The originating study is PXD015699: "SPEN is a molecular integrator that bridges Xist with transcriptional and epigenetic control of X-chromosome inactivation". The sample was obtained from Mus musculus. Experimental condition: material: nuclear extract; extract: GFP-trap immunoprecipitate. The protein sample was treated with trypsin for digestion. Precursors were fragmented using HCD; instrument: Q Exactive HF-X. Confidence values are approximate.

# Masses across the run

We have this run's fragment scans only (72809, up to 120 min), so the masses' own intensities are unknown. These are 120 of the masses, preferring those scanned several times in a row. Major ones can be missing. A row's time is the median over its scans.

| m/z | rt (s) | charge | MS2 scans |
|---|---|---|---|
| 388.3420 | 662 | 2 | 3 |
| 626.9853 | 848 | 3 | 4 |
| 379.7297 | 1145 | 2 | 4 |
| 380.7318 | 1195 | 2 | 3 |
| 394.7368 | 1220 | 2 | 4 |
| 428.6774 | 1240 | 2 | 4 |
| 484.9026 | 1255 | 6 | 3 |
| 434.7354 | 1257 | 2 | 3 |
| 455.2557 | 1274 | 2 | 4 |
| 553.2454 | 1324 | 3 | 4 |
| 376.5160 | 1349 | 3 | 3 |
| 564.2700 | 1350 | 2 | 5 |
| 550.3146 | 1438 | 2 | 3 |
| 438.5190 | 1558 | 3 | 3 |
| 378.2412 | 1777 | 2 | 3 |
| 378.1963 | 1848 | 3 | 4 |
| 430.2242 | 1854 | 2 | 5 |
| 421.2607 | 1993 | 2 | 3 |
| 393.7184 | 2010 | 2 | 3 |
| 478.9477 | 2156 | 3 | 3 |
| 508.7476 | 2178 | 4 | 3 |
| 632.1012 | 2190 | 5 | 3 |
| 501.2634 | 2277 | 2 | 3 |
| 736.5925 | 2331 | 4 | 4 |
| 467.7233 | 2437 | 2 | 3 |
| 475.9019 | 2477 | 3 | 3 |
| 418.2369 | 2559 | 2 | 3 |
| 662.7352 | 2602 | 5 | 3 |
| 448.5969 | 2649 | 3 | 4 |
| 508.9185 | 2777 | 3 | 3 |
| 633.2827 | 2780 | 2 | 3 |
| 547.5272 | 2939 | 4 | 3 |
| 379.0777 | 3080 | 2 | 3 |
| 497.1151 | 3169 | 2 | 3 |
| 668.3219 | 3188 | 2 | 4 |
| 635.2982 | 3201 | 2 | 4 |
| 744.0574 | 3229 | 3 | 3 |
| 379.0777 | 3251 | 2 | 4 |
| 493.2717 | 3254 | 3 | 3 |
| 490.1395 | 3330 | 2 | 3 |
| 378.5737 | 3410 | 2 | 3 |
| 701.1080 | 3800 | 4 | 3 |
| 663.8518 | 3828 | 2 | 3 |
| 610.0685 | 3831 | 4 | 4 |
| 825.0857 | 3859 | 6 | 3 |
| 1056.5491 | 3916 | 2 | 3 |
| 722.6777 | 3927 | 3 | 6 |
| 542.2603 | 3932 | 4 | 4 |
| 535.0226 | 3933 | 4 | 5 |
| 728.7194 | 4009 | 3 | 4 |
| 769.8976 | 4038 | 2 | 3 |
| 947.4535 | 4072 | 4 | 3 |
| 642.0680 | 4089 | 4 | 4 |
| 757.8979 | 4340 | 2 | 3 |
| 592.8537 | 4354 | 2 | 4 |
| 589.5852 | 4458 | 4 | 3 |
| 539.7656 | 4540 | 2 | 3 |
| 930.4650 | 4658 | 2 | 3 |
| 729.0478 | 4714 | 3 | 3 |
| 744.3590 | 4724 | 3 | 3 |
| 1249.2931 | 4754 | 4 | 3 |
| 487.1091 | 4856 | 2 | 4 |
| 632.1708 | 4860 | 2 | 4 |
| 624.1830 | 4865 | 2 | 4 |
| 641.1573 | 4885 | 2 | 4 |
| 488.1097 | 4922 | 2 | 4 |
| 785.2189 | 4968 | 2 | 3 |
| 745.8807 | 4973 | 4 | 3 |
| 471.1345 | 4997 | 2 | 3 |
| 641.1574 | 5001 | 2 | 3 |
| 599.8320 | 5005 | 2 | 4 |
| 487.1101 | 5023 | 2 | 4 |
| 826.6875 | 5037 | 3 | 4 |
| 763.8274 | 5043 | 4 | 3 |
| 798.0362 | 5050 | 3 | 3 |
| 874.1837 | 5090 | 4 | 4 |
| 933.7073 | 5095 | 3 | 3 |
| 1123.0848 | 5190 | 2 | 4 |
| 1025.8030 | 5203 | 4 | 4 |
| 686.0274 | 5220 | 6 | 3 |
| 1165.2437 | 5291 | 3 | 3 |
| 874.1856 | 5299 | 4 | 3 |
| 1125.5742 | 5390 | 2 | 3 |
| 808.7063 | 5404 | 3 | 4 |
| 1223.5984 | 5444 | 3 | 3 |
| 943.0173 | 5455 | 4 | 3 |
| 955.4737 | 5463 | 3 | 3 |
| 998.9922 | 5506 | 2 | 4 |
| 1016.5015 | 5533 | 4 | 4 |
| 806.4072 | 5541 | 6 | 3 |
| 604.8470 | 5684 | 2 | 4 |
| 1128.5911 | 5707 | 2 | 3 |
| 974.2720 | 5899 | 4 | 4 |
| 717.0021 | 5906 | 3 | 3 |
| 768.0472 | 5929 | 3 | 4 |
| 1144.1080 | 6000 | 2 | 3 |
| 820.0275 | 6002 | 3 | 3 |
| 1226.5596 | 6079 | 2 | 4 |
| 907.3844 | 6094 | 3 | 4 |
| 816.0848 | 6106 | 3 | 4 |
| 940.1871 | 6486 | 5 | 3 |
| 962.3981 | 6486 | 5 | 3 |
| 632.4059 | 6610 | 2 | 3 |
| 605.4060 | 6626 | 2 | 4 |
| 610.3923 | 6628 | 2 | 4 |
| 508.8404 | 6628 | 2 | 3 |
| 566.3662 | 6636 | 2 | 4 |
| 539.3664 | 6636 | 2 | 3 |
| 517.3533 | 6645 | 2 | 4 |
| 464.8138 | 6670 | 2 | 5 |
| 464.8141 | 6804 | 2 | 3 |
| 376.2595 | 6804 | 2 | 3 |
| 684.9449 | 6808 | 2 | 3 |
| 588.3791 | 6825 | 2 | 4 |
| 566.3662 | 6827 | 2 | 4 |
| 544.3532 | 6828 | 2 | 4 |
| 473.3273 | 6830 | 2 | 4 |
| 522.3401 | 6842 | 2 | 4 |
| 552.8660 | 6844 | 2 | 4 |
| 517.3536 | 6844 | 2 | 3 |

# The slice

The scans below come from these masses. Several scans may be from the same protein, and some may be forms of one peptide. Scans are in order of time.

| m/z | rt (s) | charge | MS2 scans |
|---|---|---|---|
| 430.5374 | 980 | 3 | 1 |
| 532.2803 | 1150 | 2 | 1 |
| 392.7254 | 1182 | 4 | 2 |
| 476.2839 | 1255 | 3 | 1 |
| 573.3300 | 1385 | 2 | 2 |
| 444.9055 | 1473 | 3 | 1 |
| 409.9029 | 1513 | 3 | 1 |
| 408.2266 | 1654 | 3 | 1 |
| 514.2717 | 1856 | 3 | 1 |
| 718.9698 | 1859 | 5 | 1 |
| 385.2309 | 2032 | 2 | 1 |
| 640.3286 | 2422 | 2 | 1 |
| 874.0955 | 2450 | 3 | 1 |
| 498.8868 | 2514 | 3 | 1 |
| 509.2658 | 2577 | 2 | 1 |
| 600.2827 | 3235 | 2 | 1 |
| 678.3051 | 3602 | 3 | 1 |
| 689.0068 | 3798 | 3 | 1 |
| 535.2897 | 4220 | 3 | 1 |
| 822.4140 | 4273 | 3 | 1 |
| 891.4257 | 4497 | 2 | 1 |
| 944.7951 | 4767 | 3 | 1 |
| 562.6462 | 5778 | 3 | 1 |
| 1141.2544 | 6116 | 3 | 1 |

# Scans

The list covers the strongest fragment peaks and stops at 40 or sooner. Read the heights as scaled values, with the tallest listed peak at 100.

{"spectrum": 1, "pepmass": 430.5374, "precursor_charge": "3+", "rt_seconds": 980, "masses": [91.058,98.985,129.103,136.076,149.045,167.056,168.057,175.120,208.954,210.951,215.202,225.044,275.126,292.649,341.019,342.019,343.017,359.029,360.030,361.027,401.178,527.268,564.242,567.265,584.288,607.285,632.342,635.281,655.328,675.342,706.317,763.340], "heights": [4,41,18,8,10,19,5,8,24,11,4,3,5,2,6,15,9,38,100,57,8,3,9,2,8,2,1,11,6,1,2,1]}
Annotated peaks: 175.120 y1, 527.268 y4, 584.288 y5, 292.649 y5++, 655.328 y6, 401.178 b3, 564.242 b4, 635.281 b5, 706.317 b6, 763.340 b7, 567.265 y5-NH3, 607.285 a5, 136.076 imm(Y)
Rank 1: REDYAAGQSHR
Match probability: 99%
Other contenders: none
Protein: E3 ubiquitin-protein ligase RBBP6 (Rbbp6, P97868)

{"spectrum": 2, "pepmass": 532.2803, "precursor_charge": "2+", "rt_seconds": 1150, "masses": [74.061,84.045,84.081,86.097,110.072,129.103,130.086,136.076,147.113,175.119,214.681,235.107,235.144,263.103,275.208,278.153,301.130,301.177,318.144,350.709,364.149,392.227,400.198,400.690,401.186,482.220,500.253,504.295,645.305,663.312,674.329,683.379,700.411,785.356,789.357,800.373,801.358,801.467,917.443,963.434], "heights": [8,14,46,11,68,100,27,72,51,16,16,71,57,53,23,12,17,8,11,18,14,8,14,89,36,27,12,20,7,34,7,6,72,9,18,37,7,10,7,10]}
Annotated peaks: 147.113 y1, 275.208 y2, 700.411 y6, 350.709 y6++, 801.467 y7, 263.103 b2, 364.149 b3, 674.329 b6, 789.357 b7, 917.443 b8, 129.103 y1-H2O, 130.086 y1-NH3, 683.379 y6-NH3, 392.227 y7-H2O++, 235.107 a2, 74.061 imm(T), 84.081 imm(K-NH3)
Rank 1: DFTPGRDKK
Match probability: 99%
Other contenders: none
Protein: E3 ubiquitin-protein ligase RBBP6 (Rbbp6, P97868)

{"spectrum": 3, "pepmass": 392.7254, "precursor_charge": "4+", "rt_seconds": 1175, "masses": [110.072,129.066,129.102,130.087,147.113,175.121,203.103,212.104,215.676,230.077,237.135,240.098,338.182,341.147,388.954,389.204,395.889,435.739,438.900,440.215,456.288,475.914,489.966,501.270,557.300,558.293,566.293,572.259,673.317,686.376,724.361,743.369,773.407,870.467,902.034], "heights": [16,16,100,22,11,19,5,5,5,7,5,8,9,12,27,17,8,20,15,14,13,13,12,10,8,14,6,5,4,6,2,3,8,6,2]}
Annotated peaks: 147.113 y1, 501.270 y4, 558.293 y5, 686.376 y6, 773.407 y7, 870.467 y8, 435.739 y8++, 129.102 y1-H2O, 130.087 y1-NH3, 341.147 b3-NH3, 440.215 b4-NH3
Rank 1: KDNVLKPSKGPQEK
Match probability: 90%
Other contenders: none
Protein: E3 ubiquitin-protein ligase RBBP6 (Rbbp6, P97868)

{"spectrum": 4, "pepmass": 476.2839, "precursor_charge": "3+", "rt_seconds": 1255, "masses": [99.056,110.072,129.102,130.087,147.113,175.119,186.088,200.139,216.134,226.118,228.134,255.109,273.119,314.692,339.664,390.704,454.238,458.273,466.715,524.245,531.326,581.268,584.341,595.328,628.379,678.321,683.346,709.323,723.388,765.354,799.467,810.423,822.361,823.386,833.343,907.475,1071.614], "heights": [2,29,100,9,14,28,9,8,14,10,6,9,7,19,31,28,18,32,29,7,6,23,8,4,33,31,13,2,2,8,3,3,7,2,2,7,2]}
Annotated peaks: 147.113 y1, 531.326 y5, 628.379 y6, 314.692 y6++, 1071.614 y10, 584.341 b5, 799.467 b7, 129.102 y1-H2O, 130.087 y1-NH3, 226.118 b2-NH3
Rank 1: KNILDSKPAANKK
Match probability: 90%
Other contenders: none
Protein: Coronin-1C (Coro1c, Q9WUM4)

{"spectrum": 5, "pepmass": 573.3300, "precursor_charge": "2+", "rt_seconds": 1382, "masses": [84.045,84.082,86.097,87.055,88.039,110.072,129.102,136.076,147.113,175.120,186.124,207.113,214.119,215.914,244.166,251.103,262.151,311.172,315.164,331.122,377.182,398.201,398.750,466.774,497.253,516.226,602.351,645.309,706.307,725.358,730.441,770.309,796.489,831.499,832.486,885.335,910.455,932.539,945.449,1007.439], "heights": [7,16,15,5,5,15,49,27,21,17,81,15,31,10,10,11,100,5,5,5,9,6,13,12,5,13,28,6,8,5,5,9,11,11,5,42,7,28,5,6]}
Annotated peaks: 147.113 y1, 602.351 y6, 730.441 y7, 831.499 y8, 932.539 y9, 466.774 y9++, 214.119 b2, 315.164 b3, 129.102 y1-H2O, 398.201 b4-H2O, 87.055 a1, 186.124 a2, 84.082 imm(K-NH3)
Rank 1: NVTTKPSVTAK
Match probability: 99%
Other contenders: none
Protein: a variant or close relative of E3 ubiquitin-protein ligase RBBP6 (Rbbp6, P97868)

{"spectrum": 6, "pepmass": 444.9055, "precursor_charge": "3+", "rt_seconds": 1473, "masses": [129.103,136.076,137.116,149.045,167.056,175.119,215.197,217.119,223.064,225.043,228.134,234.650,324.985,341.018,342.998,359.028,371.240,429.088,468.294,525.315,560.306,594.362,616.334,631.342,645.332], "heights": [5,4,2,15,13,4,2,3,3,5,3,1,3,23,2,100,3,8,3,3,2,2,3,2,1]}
Annotated peaks: 175.119 y1, 371.240 y3, 468.294 y4, 234.650 y4++, 525.315 y5, 616.334 y11++, 645.332 b6, 136.076 imm(Y)
Rank 1: TSGRDKYGPPVR
Match probability: 90%
Other contenders: none
Protein: Serine/arginine-rich splicing factor 6 (Srsf6, Q3TWW8)

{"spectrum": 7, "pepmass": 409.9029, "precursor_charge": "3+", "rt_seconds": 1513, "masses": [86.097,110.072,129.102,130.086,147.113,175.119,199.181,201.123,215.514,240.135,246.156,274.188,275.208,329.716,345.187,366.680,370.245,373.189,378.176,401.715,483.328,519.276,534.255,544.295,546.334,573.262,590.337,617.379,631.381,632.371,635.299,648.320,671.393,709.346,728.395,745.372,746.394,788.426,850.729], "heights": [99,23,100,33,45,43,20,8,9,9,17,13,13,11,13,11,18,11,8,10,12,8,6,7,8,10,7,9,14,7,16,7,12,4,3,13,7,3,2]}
Annotated peaks: 147.113 y1, 275.208 y2, 519.276 y4, 648.320 y5, 745.372 y6, 373.189 y6++, 370.245 b3, 483.328 b4, 129.102 y1-H2O, 130.086 y1-NH3, 240.135 b2-NH3, 86.097 imm(L/I)
Rank 1: KQLLPEEDKK
Match probability: 99%
Other contenders: none
Protein: Dual specificity protein kinase TTK (Ttk, P35761)

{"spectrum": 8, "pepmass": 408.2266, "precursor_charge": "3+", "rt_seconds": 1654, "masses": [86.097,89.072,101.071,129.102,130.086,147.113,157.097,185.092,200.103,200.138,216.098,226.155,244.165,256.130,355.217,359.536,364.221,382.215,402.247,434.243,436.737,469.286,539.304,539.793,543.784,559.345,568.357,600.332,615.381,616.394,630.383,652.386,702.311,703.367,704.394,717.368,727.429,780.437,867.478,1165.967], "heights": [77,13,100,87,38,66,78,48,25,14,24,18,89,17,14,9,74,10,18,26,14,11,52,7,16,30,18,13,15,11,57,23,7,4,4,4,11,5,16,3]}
Annotated peaks: 402.247 y3, 539.304 y4, 652.386 y5, 867.478 y7, 434.243 y7++, 382.215 y6-NH3++, 101.071 a2, 86.097 imm(L/I)
Rank 1: GAQVSQIHNIR
Match probability: 99%
Other contenders: none
Protein: GATA zinc finger domain containing 2A (Gatad2a, A0A1I7Q4G8)

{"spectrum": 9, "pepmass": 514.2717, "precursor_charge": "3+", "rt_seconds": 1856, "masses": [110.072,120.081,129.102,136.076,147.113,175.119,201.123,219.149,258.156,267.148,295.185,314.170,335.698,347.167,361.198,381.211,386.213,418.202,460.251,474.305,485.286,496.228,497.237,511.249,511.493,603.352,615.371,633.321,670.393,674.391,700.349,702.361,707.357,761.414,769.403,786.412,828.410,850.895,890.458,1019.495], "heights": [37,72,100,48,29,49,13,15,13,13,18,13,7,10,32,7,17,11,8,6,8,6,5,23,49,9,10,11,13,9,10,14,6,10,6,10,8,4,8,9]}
Annotated peaks: 147.113 y1, 474.305 y4, 603.352 y5, 674.391 y6, 761.414 y7, 381.211 y7++, 890.458 y8, 1019.495 y9, 633.321 y11++, 129.102 y1-H2O, 201.123 y2-NH3, 258.156 b2-H2O, 120.081 imm(F)
Rank 1: KFFVEESAEKQAK
Match probability: 99%
Other contenders: none
Protein: RE1-silencing transcription factor (Rest, Q8VIG1)

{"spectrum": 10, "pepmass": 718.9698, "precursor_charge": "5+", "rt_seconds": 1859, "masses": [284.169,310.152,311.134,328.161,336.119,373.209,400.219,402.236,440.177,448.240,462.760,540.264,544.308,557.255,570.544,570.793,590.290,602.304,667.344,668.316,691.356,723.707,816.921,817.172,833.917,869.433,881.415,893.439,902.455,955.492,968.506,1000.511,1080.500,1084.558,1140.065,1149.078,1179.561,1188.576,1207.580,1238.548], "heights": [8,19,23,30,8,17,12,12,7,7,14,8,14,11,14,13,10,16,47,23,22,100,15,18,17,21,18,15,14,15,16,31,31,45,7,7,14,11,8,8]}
Annotated peaks: 462.760 y7++, 833.917 y14++, 902.455 y15++, 1000.511 y17++, 667.344 y17+++, 1084.558 y19++, 955.492 y26+++, 328.161 b3, 448.240 b9++, 893.439 y15-H2O++, 1140.065 y20-NH3++, 310.152 b3-H2O, 311.134 b3-NH3, 1080.500 b11-NH3, 540.264 b11-H2O++, 1179.561 b12-NH3, 590.290 b12-NH3++, 400.219 internal-PSSK
Rank 1: QAQPSSKPASDVVQPAPVHTQGQVNDENRRPPR
Match probability: 90%
Other contenders: none
Protein: Protein LSM14 homolog B (Lsm14b, Q8CGC4)

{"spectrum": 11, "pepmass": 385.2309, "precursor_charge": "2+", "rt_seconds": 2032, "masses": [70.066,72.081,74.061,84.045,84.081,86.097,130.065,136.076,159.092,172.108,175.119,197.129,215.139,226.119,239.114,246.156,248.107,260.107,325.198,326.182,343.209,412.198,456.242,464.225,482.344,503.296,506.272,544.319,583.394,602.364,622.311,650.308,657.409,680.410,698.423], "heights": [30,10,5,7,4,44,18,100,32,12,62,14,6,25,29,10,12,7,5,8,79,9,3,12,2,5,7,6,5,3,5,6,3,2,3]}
Annotated peaks: 482.344 y4, 583.394 y5, 698.423 y6, 680.410 y6-H2O, 74.061 imm(T), 86.097 imm(L/I)
Rank 1: ADTLTLK[Label:13C(6)15N(2)]
Match probability: 65%
Other contenders: anything else 35%
Protein: Septin-2 (Septin2, P42208), if the peptide is right

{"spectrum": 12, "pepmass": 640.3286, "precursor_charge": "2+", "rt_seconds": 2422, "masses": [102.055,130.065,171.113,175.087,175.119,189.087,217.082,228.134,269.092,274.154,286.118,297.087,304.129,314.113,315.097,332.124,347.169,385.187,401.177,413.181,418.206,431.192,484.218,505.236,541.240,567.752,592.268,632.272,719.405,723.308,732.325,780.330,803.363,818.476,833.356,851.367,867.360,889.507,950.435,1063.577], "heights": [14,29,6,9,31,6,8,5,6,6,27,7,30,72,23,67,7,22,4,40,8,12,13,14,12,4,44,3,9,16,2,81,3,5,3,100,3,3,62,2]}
Annotated peaks: 175.119 y1, 719.405 y6, 818.476 y7, 889.507 y8, 1063.577 y10, 217.082 b2, 189.087 a2
Rank 1: TDSSAVTQLTTR
Match probability: 90%
Other contenders: none
Protein: Dual specificity protein kinase TTK (Ttk, P35761)

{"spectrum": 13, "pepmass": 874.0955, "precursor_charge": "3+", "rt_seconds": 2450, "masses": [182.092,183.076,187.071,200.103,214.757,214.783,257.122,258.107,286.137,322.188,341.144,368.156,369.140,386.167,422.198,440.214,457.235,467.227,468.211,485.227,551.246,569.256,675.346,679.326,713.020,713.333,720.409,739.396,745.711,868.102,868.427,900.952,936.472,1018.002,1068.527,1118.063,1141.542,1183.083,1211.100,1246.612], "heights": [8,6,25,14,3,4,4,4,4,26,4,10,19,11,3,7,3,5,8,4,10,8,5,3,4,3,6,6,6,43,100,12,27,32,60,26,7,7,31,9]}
Annotated peaks: 322.188 y2, 720.409 y6, 675.346 y11++, 739.396 y12++, 900.952 y15++, 936.472 y16++, 1018.002 y17++, 1068.527 y18++, 1118.063 y19++, 1211.100 y21++, 1246.612 y22++, 200.103 b2, 257.122 b3, 386.167 b4, 182.092 b2-H2O, 183.076 b2-NH3, 368.156 b4-H2O, 369.140 b4-NH3, 467.227 b5-H2O, 468.211 b5-NH3, 569.256 b6-NH3, 1141.542 b21-NH3++, 868.102 parent-H2O+++, 868.427 parent-NH3+++, 187.071 internal-GE, 258.107 internal-AGE
Rank 1: QAGEVTYADAHKERTNEGVIEFR
Match probability: 99%
Other contenders: none
Protein: Serine/arginine-rich splicing factor 6 (Srsf6, Q3TWW8)

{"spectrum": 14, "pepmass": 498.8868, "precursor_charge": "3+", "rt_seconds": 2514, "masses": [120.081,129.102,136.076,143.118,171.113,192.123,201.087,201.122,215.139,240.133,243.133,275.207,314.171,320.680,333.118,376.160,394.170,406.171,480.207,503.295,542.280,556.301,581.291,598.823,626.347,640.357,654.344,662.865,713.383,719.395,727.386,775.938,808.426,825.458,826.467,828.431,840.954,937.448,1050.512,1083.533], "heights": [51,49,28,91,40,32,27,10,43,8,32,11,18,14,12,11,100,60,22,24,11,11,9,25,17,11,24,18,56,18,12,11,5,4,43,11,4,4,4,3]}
Annotated peaks: no assignments
Rank 1: no confident match

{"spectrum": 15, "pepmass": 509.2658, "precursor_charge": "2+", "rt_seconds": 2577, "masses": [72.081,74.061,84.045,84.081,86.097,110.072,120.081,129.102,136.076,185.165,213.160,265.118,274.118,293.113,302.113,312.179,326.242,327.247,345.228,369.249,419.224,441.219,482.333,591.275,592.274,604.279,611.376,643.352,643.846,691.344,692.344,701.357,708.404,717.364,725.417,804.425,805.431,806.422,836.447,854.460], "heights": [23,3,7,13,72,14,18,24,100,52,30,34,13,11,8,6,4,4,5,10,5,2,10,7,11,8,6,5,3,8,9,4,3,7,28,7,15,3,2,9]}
Annotated peaks: 369.249 y3, 482.333 y4, 611.376 y5, 725.417 y6, 854.460 y7, 293.113 b2, 836.447 y7-H2O, 419.224 y7-NH3++, 265.118 a2, 84.045 imm(E-H2O), 86.097 imm(L/I), 136.076 imm(Y)
Rank 1: YENELALR[Label:13C(6)15N(4)]
Match probability: 99%
Other contenders: none

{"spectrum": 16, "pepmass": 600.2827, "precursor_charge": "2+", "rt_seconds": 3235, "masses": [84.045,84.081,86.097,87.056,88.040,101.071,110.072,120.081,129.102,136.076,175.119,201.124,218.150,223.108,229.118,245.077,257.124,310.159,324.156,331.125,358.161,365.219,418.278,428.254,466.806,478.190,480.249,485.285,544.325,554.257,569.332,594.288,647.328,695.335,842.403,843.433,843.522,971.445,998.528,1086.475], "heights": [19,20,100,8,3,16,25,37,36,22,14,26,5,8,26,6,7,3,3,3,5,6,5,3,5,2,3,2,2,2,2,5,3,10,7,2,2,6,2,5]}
Annotated peaks: 218.150 y2, 365.219 y3, 480.249 y4, 594.288 y5, 695.335 y6, 842.403 y7, 971.445 y8, 1086.475 y9, 229.118 b2, 358.161 b3, 129.102 y1-H2O, 201.124 a2, 245.077 internal-DE, 331.125 internal-TND, 478.190 internal-FTND, 84.045 imm(E-H2O), 84.081 imm(K-NH3), 86.097 imm(L/I), 87.056 imm(N), 88.040 imm(D), 120.081 imm(F)
Rank 1: LDEFTNDFAK
Match probability: 99%
Other contenders: none
Protein: E3 ubiquitin-protein ligase RBBP6 (Rbbp6, P97868)

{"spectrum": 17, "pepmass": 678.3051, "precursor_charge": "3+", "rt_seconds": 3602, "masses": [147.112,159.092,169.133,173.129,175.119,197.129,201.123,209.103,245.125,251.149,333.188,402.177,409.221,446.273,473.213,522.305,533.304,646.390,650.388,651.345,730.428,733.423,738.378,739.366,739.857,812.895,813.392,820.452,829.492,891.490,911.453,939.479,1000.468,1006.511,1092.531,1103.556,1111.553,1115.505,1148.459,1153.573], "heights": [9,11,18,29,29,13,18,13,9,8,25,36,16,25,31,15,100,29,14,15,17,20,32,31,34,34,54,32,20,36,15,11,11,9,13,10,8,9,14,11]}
Annotated peaks: 175.119 y1, 409.221 y3, 522.305 y4, 651.345 y5, 738.378 y6, 1000.468 y8, 1115.505 y9, 1148.459 b10, 159.092 imm(W)
Rank 1: RWSGNESTDDFSELSFR
Match probability: 99%
Other contenders: none
Protein: Leucine-rich repeat and calponin homology domain-containing protein 4 (Lrch4, Q921G6)

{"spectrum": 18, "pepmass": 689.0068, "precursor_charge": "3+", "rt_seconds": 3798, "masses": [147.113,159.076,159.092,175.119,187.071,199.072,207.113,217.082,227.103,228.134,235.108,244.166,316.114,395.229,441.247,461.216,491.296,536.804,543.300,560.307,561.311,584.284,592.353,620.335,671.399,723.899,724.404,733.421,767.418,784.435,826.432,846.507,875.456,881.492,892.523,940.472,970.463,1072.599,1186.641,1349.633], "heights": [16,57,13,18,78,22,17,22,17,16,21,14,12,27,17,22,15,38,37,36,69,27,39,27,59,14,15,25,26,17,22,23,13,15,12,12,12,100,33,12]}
Annotated peaks: 147.113 y1, 491.296 y4, 620.335 y5, 733.421 y6, 846.507 y7, 1072.599 y9, 536.804 y9++, 1186.641 y10, 723.899 y12++, 767.418 y13++, 875.456 y15++, 187.071 b2, 316.114 b3, 159.076 a2, 199.072 internal-ES-H2O, 207.113 internal-SF-CO, 217.082 internal-ES, 227.103 internal-PE, 228.134 internal-LN, 235.108 internal-SF, 724.404 y12++ isotope
Rank 1: GEESESFLNPELLETSRK
Match probability: 99%
Other contenders: none
Protein: E3 ubiquitin-protein ligase RBBP6 (Rbbp6, P97868)

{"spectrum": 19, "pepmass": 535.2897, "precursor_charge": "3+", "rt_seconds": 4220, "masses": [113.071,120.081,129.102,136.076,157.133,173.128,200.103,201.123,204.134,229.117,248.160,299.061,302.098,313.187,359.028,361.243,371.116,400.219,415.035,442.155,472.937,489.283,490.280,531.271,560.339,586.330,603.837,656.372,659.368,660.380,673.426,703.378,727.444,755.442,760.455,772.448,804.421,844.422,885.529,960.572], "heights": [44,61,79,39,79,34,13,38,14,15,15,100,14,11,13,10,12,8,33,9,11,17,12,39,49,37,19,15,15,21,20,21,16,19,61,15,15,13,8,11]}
Annotated peaks: 248.160 y2, 361.243 y3, 560.339 y5, 673.426 y6, 760.455 y7, 960.572 y9, 129.102 y1-H2O, 586.330 y12-H2O++, 157.133 a2, 302.098 internal-DDA, 313.187 internal-LAQ, 400.219 internal-SLAQ
Rank 1: AIDDASASISLAQLTK
Match probability: 90%
Other contenders: none
Protein: E3 ubiquitin-protein ligase RBBP6 (Rbbp6, P97868)
Apparently also in the isolation window: ILREGSVLDILKTPGFASPK, 4+, precursor 536.06. Ions: 656.372 b6, 703.378 y7, 755.442 b7, 804.421 y8

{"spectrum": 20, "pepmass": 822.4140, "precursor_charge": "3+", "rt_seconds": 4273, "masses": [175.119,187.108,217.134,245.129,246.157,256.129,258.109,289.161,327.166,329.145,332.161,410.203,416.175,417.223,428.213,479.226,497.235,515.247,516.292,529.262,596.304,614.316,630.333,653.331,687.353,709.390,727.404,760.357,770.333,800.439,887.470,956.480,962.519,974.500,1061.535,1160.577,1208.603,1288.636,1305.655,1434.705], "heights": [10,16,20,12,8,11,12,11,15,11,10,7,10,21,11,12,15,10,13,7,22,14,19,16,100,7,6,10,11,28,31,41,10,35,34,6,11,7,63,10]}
Annotated peaks: 175.119 y1, 289.161 y2, 417.223 y3, 516.292 y4, 630.333 y5, 687.353 y6, 800.439 y7, 887.470 y8, 974.500 y9, 1061.535 y10, 1208.603 y11, 1305.655 y12, 653.331 y12++, 1434.705 y13, 187.108 b2, 1160.577 b12, 1288.636 y12-NH3, 256.129 b3-H2O, 327.166 b4-H2O, 515.247 b6-H2O, 614.316 b7-H2O, 727.404 b8-H2O, 217.134 internal-PF-CO, 245.129 internal-PF, 258.109 internal-QE, 329.145 internal-AQE, 332.161 internal-PFS, 416.175 internal-SAQE
Rank 1: SVSASTVLSAQEPFSSSLGNVQNR
Match probability: 99%
Other contenders: none
Protein: Dual specificity protein kinase TTK (Ttk, P35761)

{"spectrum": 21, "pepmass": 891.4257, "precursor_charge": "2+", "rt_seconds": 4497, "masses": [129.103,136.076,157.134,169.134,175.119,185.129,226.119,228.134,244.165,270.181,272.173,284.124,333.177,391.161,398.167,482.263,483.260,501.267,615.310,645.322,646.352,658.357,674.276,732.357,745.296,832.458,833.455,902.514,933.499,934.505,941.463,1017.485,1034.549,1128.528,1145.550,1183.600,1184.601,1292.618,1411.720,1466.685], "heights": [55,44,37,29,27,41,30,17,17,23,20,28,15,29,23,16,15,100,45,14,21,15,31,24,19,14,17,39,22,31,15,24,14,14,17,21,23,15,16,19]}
Annotated peaks: 482.263 y4, 645.322 y5, 732.357 y6, 1017.485 y9, 1145.550 y10, 1292.618 y11, 1466.685 y13, 185.129 b2, 129.103 y1-H2O, 1128.528 y10-NH3, 157.134 a2, 391.161 internal-FQD, 136.076 imm(Y)
Rank 1: ALMSSFQDGLSYSTFK
Match probability: 99%
Other contenders: none
Protein: Apoptosis facilitator Bcl-2-like protein 14 (Bcl2l14, Q9CPT0)
Apparently also in the isolation window: GAPVPATALEEDDEVQITSVSTSVPR, 3+, precursor 890.12. Ions: 175.119 y1, 226.119 b3, 272.173 y2, 646.352 y6, 832.458 y8, 933.499 y9

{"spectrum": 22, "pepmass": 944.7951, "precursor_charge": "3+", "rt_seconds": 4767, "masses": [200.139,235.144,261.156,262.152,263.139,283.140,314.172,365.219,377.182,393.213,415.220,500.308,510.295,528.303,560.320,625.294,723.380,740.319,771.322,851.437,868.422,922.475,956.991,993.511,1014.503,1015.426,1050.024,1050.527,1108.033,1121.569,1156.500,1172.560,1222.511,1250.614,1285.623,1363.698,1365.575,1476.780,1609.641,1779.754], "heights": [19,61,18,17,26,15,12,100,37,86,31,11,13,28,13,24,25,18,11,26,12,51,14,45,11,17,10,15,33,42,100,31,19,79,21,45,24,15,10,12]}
Annotated peaks: 261.156 y2, 956.991 y16++, 1014.503 y17++, 1050.024 y18++, 1285.623 y22++, 263.139 b2, 377.182 b3, 235.144 a2, 1050.527 y18++ isotope
Rank 1: YVNLEDADSQTIESYRNEIAFLNK
Match probability: 90%
Other contenders: none
Protein: Dual specificity protein kinase TTK (Ttk, P35761)

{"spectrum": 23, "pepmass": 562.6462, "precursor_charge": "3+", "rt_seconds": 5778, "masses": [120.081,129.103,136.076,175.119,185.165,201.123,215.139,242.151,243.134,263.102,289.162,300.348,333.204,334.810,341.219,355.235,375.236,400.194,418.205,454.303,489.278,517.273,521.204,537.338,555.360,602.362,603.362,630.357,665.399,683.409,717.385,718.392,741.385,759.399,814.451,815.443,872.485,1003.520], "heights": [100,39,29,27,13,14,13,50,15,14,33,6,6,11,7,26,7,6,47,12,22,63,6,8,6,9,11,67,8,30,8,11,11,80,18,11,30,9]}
Annotated peaks: 175.119 y1, 289.162 y2, 418.205 y3, 517.273 y4, 630.357 y5, 759.399 y6, 872.485 y7, 1003.520 y8, 242.151 b2, 355.235 b3, 454.303 b4, 683.409 b6, 814.451 b7, 400.194 y3-H2O, 741.385 y6-H2O, 537.338 b5-H2O, 665.399 b6-H2O, 201.123 internal-VT, 215.139 internal-LE-CO, 243.134 internal-LE, 341.219 internal-QIV
Rank 1: IQIVTQMLELVENR
Match probability: 99%
Other contenders: none
Protein: Inhibitor of growth protein 2 (Ing2, Q9ESK4)

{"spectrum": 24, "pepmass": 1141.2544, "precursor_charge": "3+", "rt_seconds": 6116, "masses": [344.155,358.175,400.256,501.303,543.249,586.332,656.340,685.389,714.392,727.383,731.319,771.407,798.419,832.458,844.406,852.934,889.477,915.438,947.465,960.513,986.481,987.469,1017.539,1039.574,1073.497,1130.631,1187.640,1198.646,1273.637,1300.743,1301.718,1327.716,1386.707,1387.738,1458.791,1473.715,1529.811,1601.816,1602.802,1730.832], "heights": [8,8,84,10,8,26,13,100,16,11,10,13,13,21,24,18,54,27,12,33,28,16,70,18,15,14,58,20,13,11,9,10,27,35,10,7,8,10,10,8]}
Annotated peaks: 400.256 y4, 501.303 y5, 685.389 y7, 832.458 y8, 889.477 y9, 960.513 y10, 1017.539 y11, 1130.631 y12, 1187.640 y13, 1300.743 y14, 1387.738 y15, 1458.791 y16, 1529.811 y17, 731.319 b7, 844.406 b8, 915.438 b9, 986.481 b10, 1073.497 b11, 1273.637 b13, 1386.707 b14, 1601.816 b16, 344.155 internal-SQQ, 358.175 internal-PPY, 656.340 internal-PPYGQL
Rank 1: GMPPYGQLAASSLLSQQYAASLGLGAGFPSTPVGK
Match probability: 99%
Other contenders: none
Protein: Protein LSM14 homolog B (Lsm14b, Q8CGC4)

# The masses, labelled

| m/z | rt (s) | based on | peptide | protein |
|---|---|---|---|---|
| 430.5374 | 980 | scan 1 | REDYAAGQSHR | Rbbp6 |
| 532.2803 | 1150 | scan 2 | DFTPGRDKK | Rbbp6 |
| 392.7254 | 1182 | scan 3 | KDNVLKPSKGPQEK | Rbbp6 |
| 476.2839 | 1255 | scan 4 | KNILDSKPAANKK | Coro1c |
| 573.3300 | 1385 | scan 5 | NVTTKPSVTAK | a variant or close relative of Rbbp6 |
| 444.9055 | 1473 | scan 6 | TSGRDKYGPPVR | Srsf6 |
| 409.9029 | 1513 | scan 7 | KQLLPEEDKK | Ttk |
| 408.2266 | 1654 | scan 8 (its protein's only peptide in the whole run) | GAQVSQIHNIR | Gatad2a (rests on one peptide) |
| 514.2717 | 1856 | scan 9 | KFFVEESAEKQAK | Rest |
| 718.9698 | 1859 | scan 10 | QAQPSSKPASDVVQPAPVHTQGQVNDENRRPPR | Lsm14b |
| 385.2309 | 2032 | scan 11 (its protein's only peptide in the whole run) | ADTLTLK[Label:13C(6)15N(2)] (uncertain) | Septin2, if the peptide is right (rests on one peptide) |
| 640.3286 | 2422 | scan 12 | TDSSAVTQLTTR | Ttk |
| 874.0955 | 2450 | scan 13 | QAGEVTYADAHKERTNEGVIEFR | Srsf6 |
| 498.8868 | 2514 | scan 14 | no label | - |
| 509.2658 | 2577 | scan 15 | YENELALR[Label:13C(6)15N(4)] | - |
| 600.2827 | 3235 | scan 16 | LDEFTNDFAK | Rbbp6 |
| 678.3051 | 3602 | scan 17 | RWSGNESTDDFSELSFR | Lrch4 |
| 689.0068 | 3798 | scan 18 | GEESESFLNPELLETSRK | Rbbp6 |
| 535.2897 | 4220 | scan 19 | AIDDASASISLAQLTK | Rbbp6 |
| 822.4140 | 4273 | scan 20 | SVSASTVLSAQEPFSSSLGNVQNR | Ttk |
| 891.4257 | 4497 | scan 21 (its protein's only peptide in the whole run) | ALMSSFQDGLSYSTFK | Bcl2l14 (rests on one peptide) |
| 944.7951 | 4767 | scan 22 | YVNLEDADSQTIESYRNEIAFLNK | Ttk |
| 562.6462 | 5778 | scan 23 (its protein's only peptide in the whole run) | IQIVTQMLELVENR | Ing2 (rests on one peptide) |
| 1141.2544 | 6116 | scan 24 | GMPPYGQLAASSLLSQQYAASLGLGAGFPSTPVGK | Lsm14b |

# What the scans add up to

- Scans 1, 2, 3, 5, 16, 18 and 19: 7 peptides of E3 ubiquitin-protein ligase RBBP6 (Rbbp6, P97868) or of its close relatives.
- Scans 6 and 13: 2 peptides of Serine/arginine-rich splicing factor 6 (Srsf6, Q3TWW8). These scans cover residues 96-107 and 132-154 of its 339 residues.
- Scans 7, 12, 20 and 22: 4 peptides of Dual specificity protein kinase TTK (Ttk, P35761). These scans cover residues 188-221, 284-295 and 553-576 of its 856 residues.
- Scans 10 and 24: 2 peptides of Protein LSM14 homolog B (Lsm14b, Q8CGC4). These scans cover residues 119-153 and 189-221 of its 385 residues.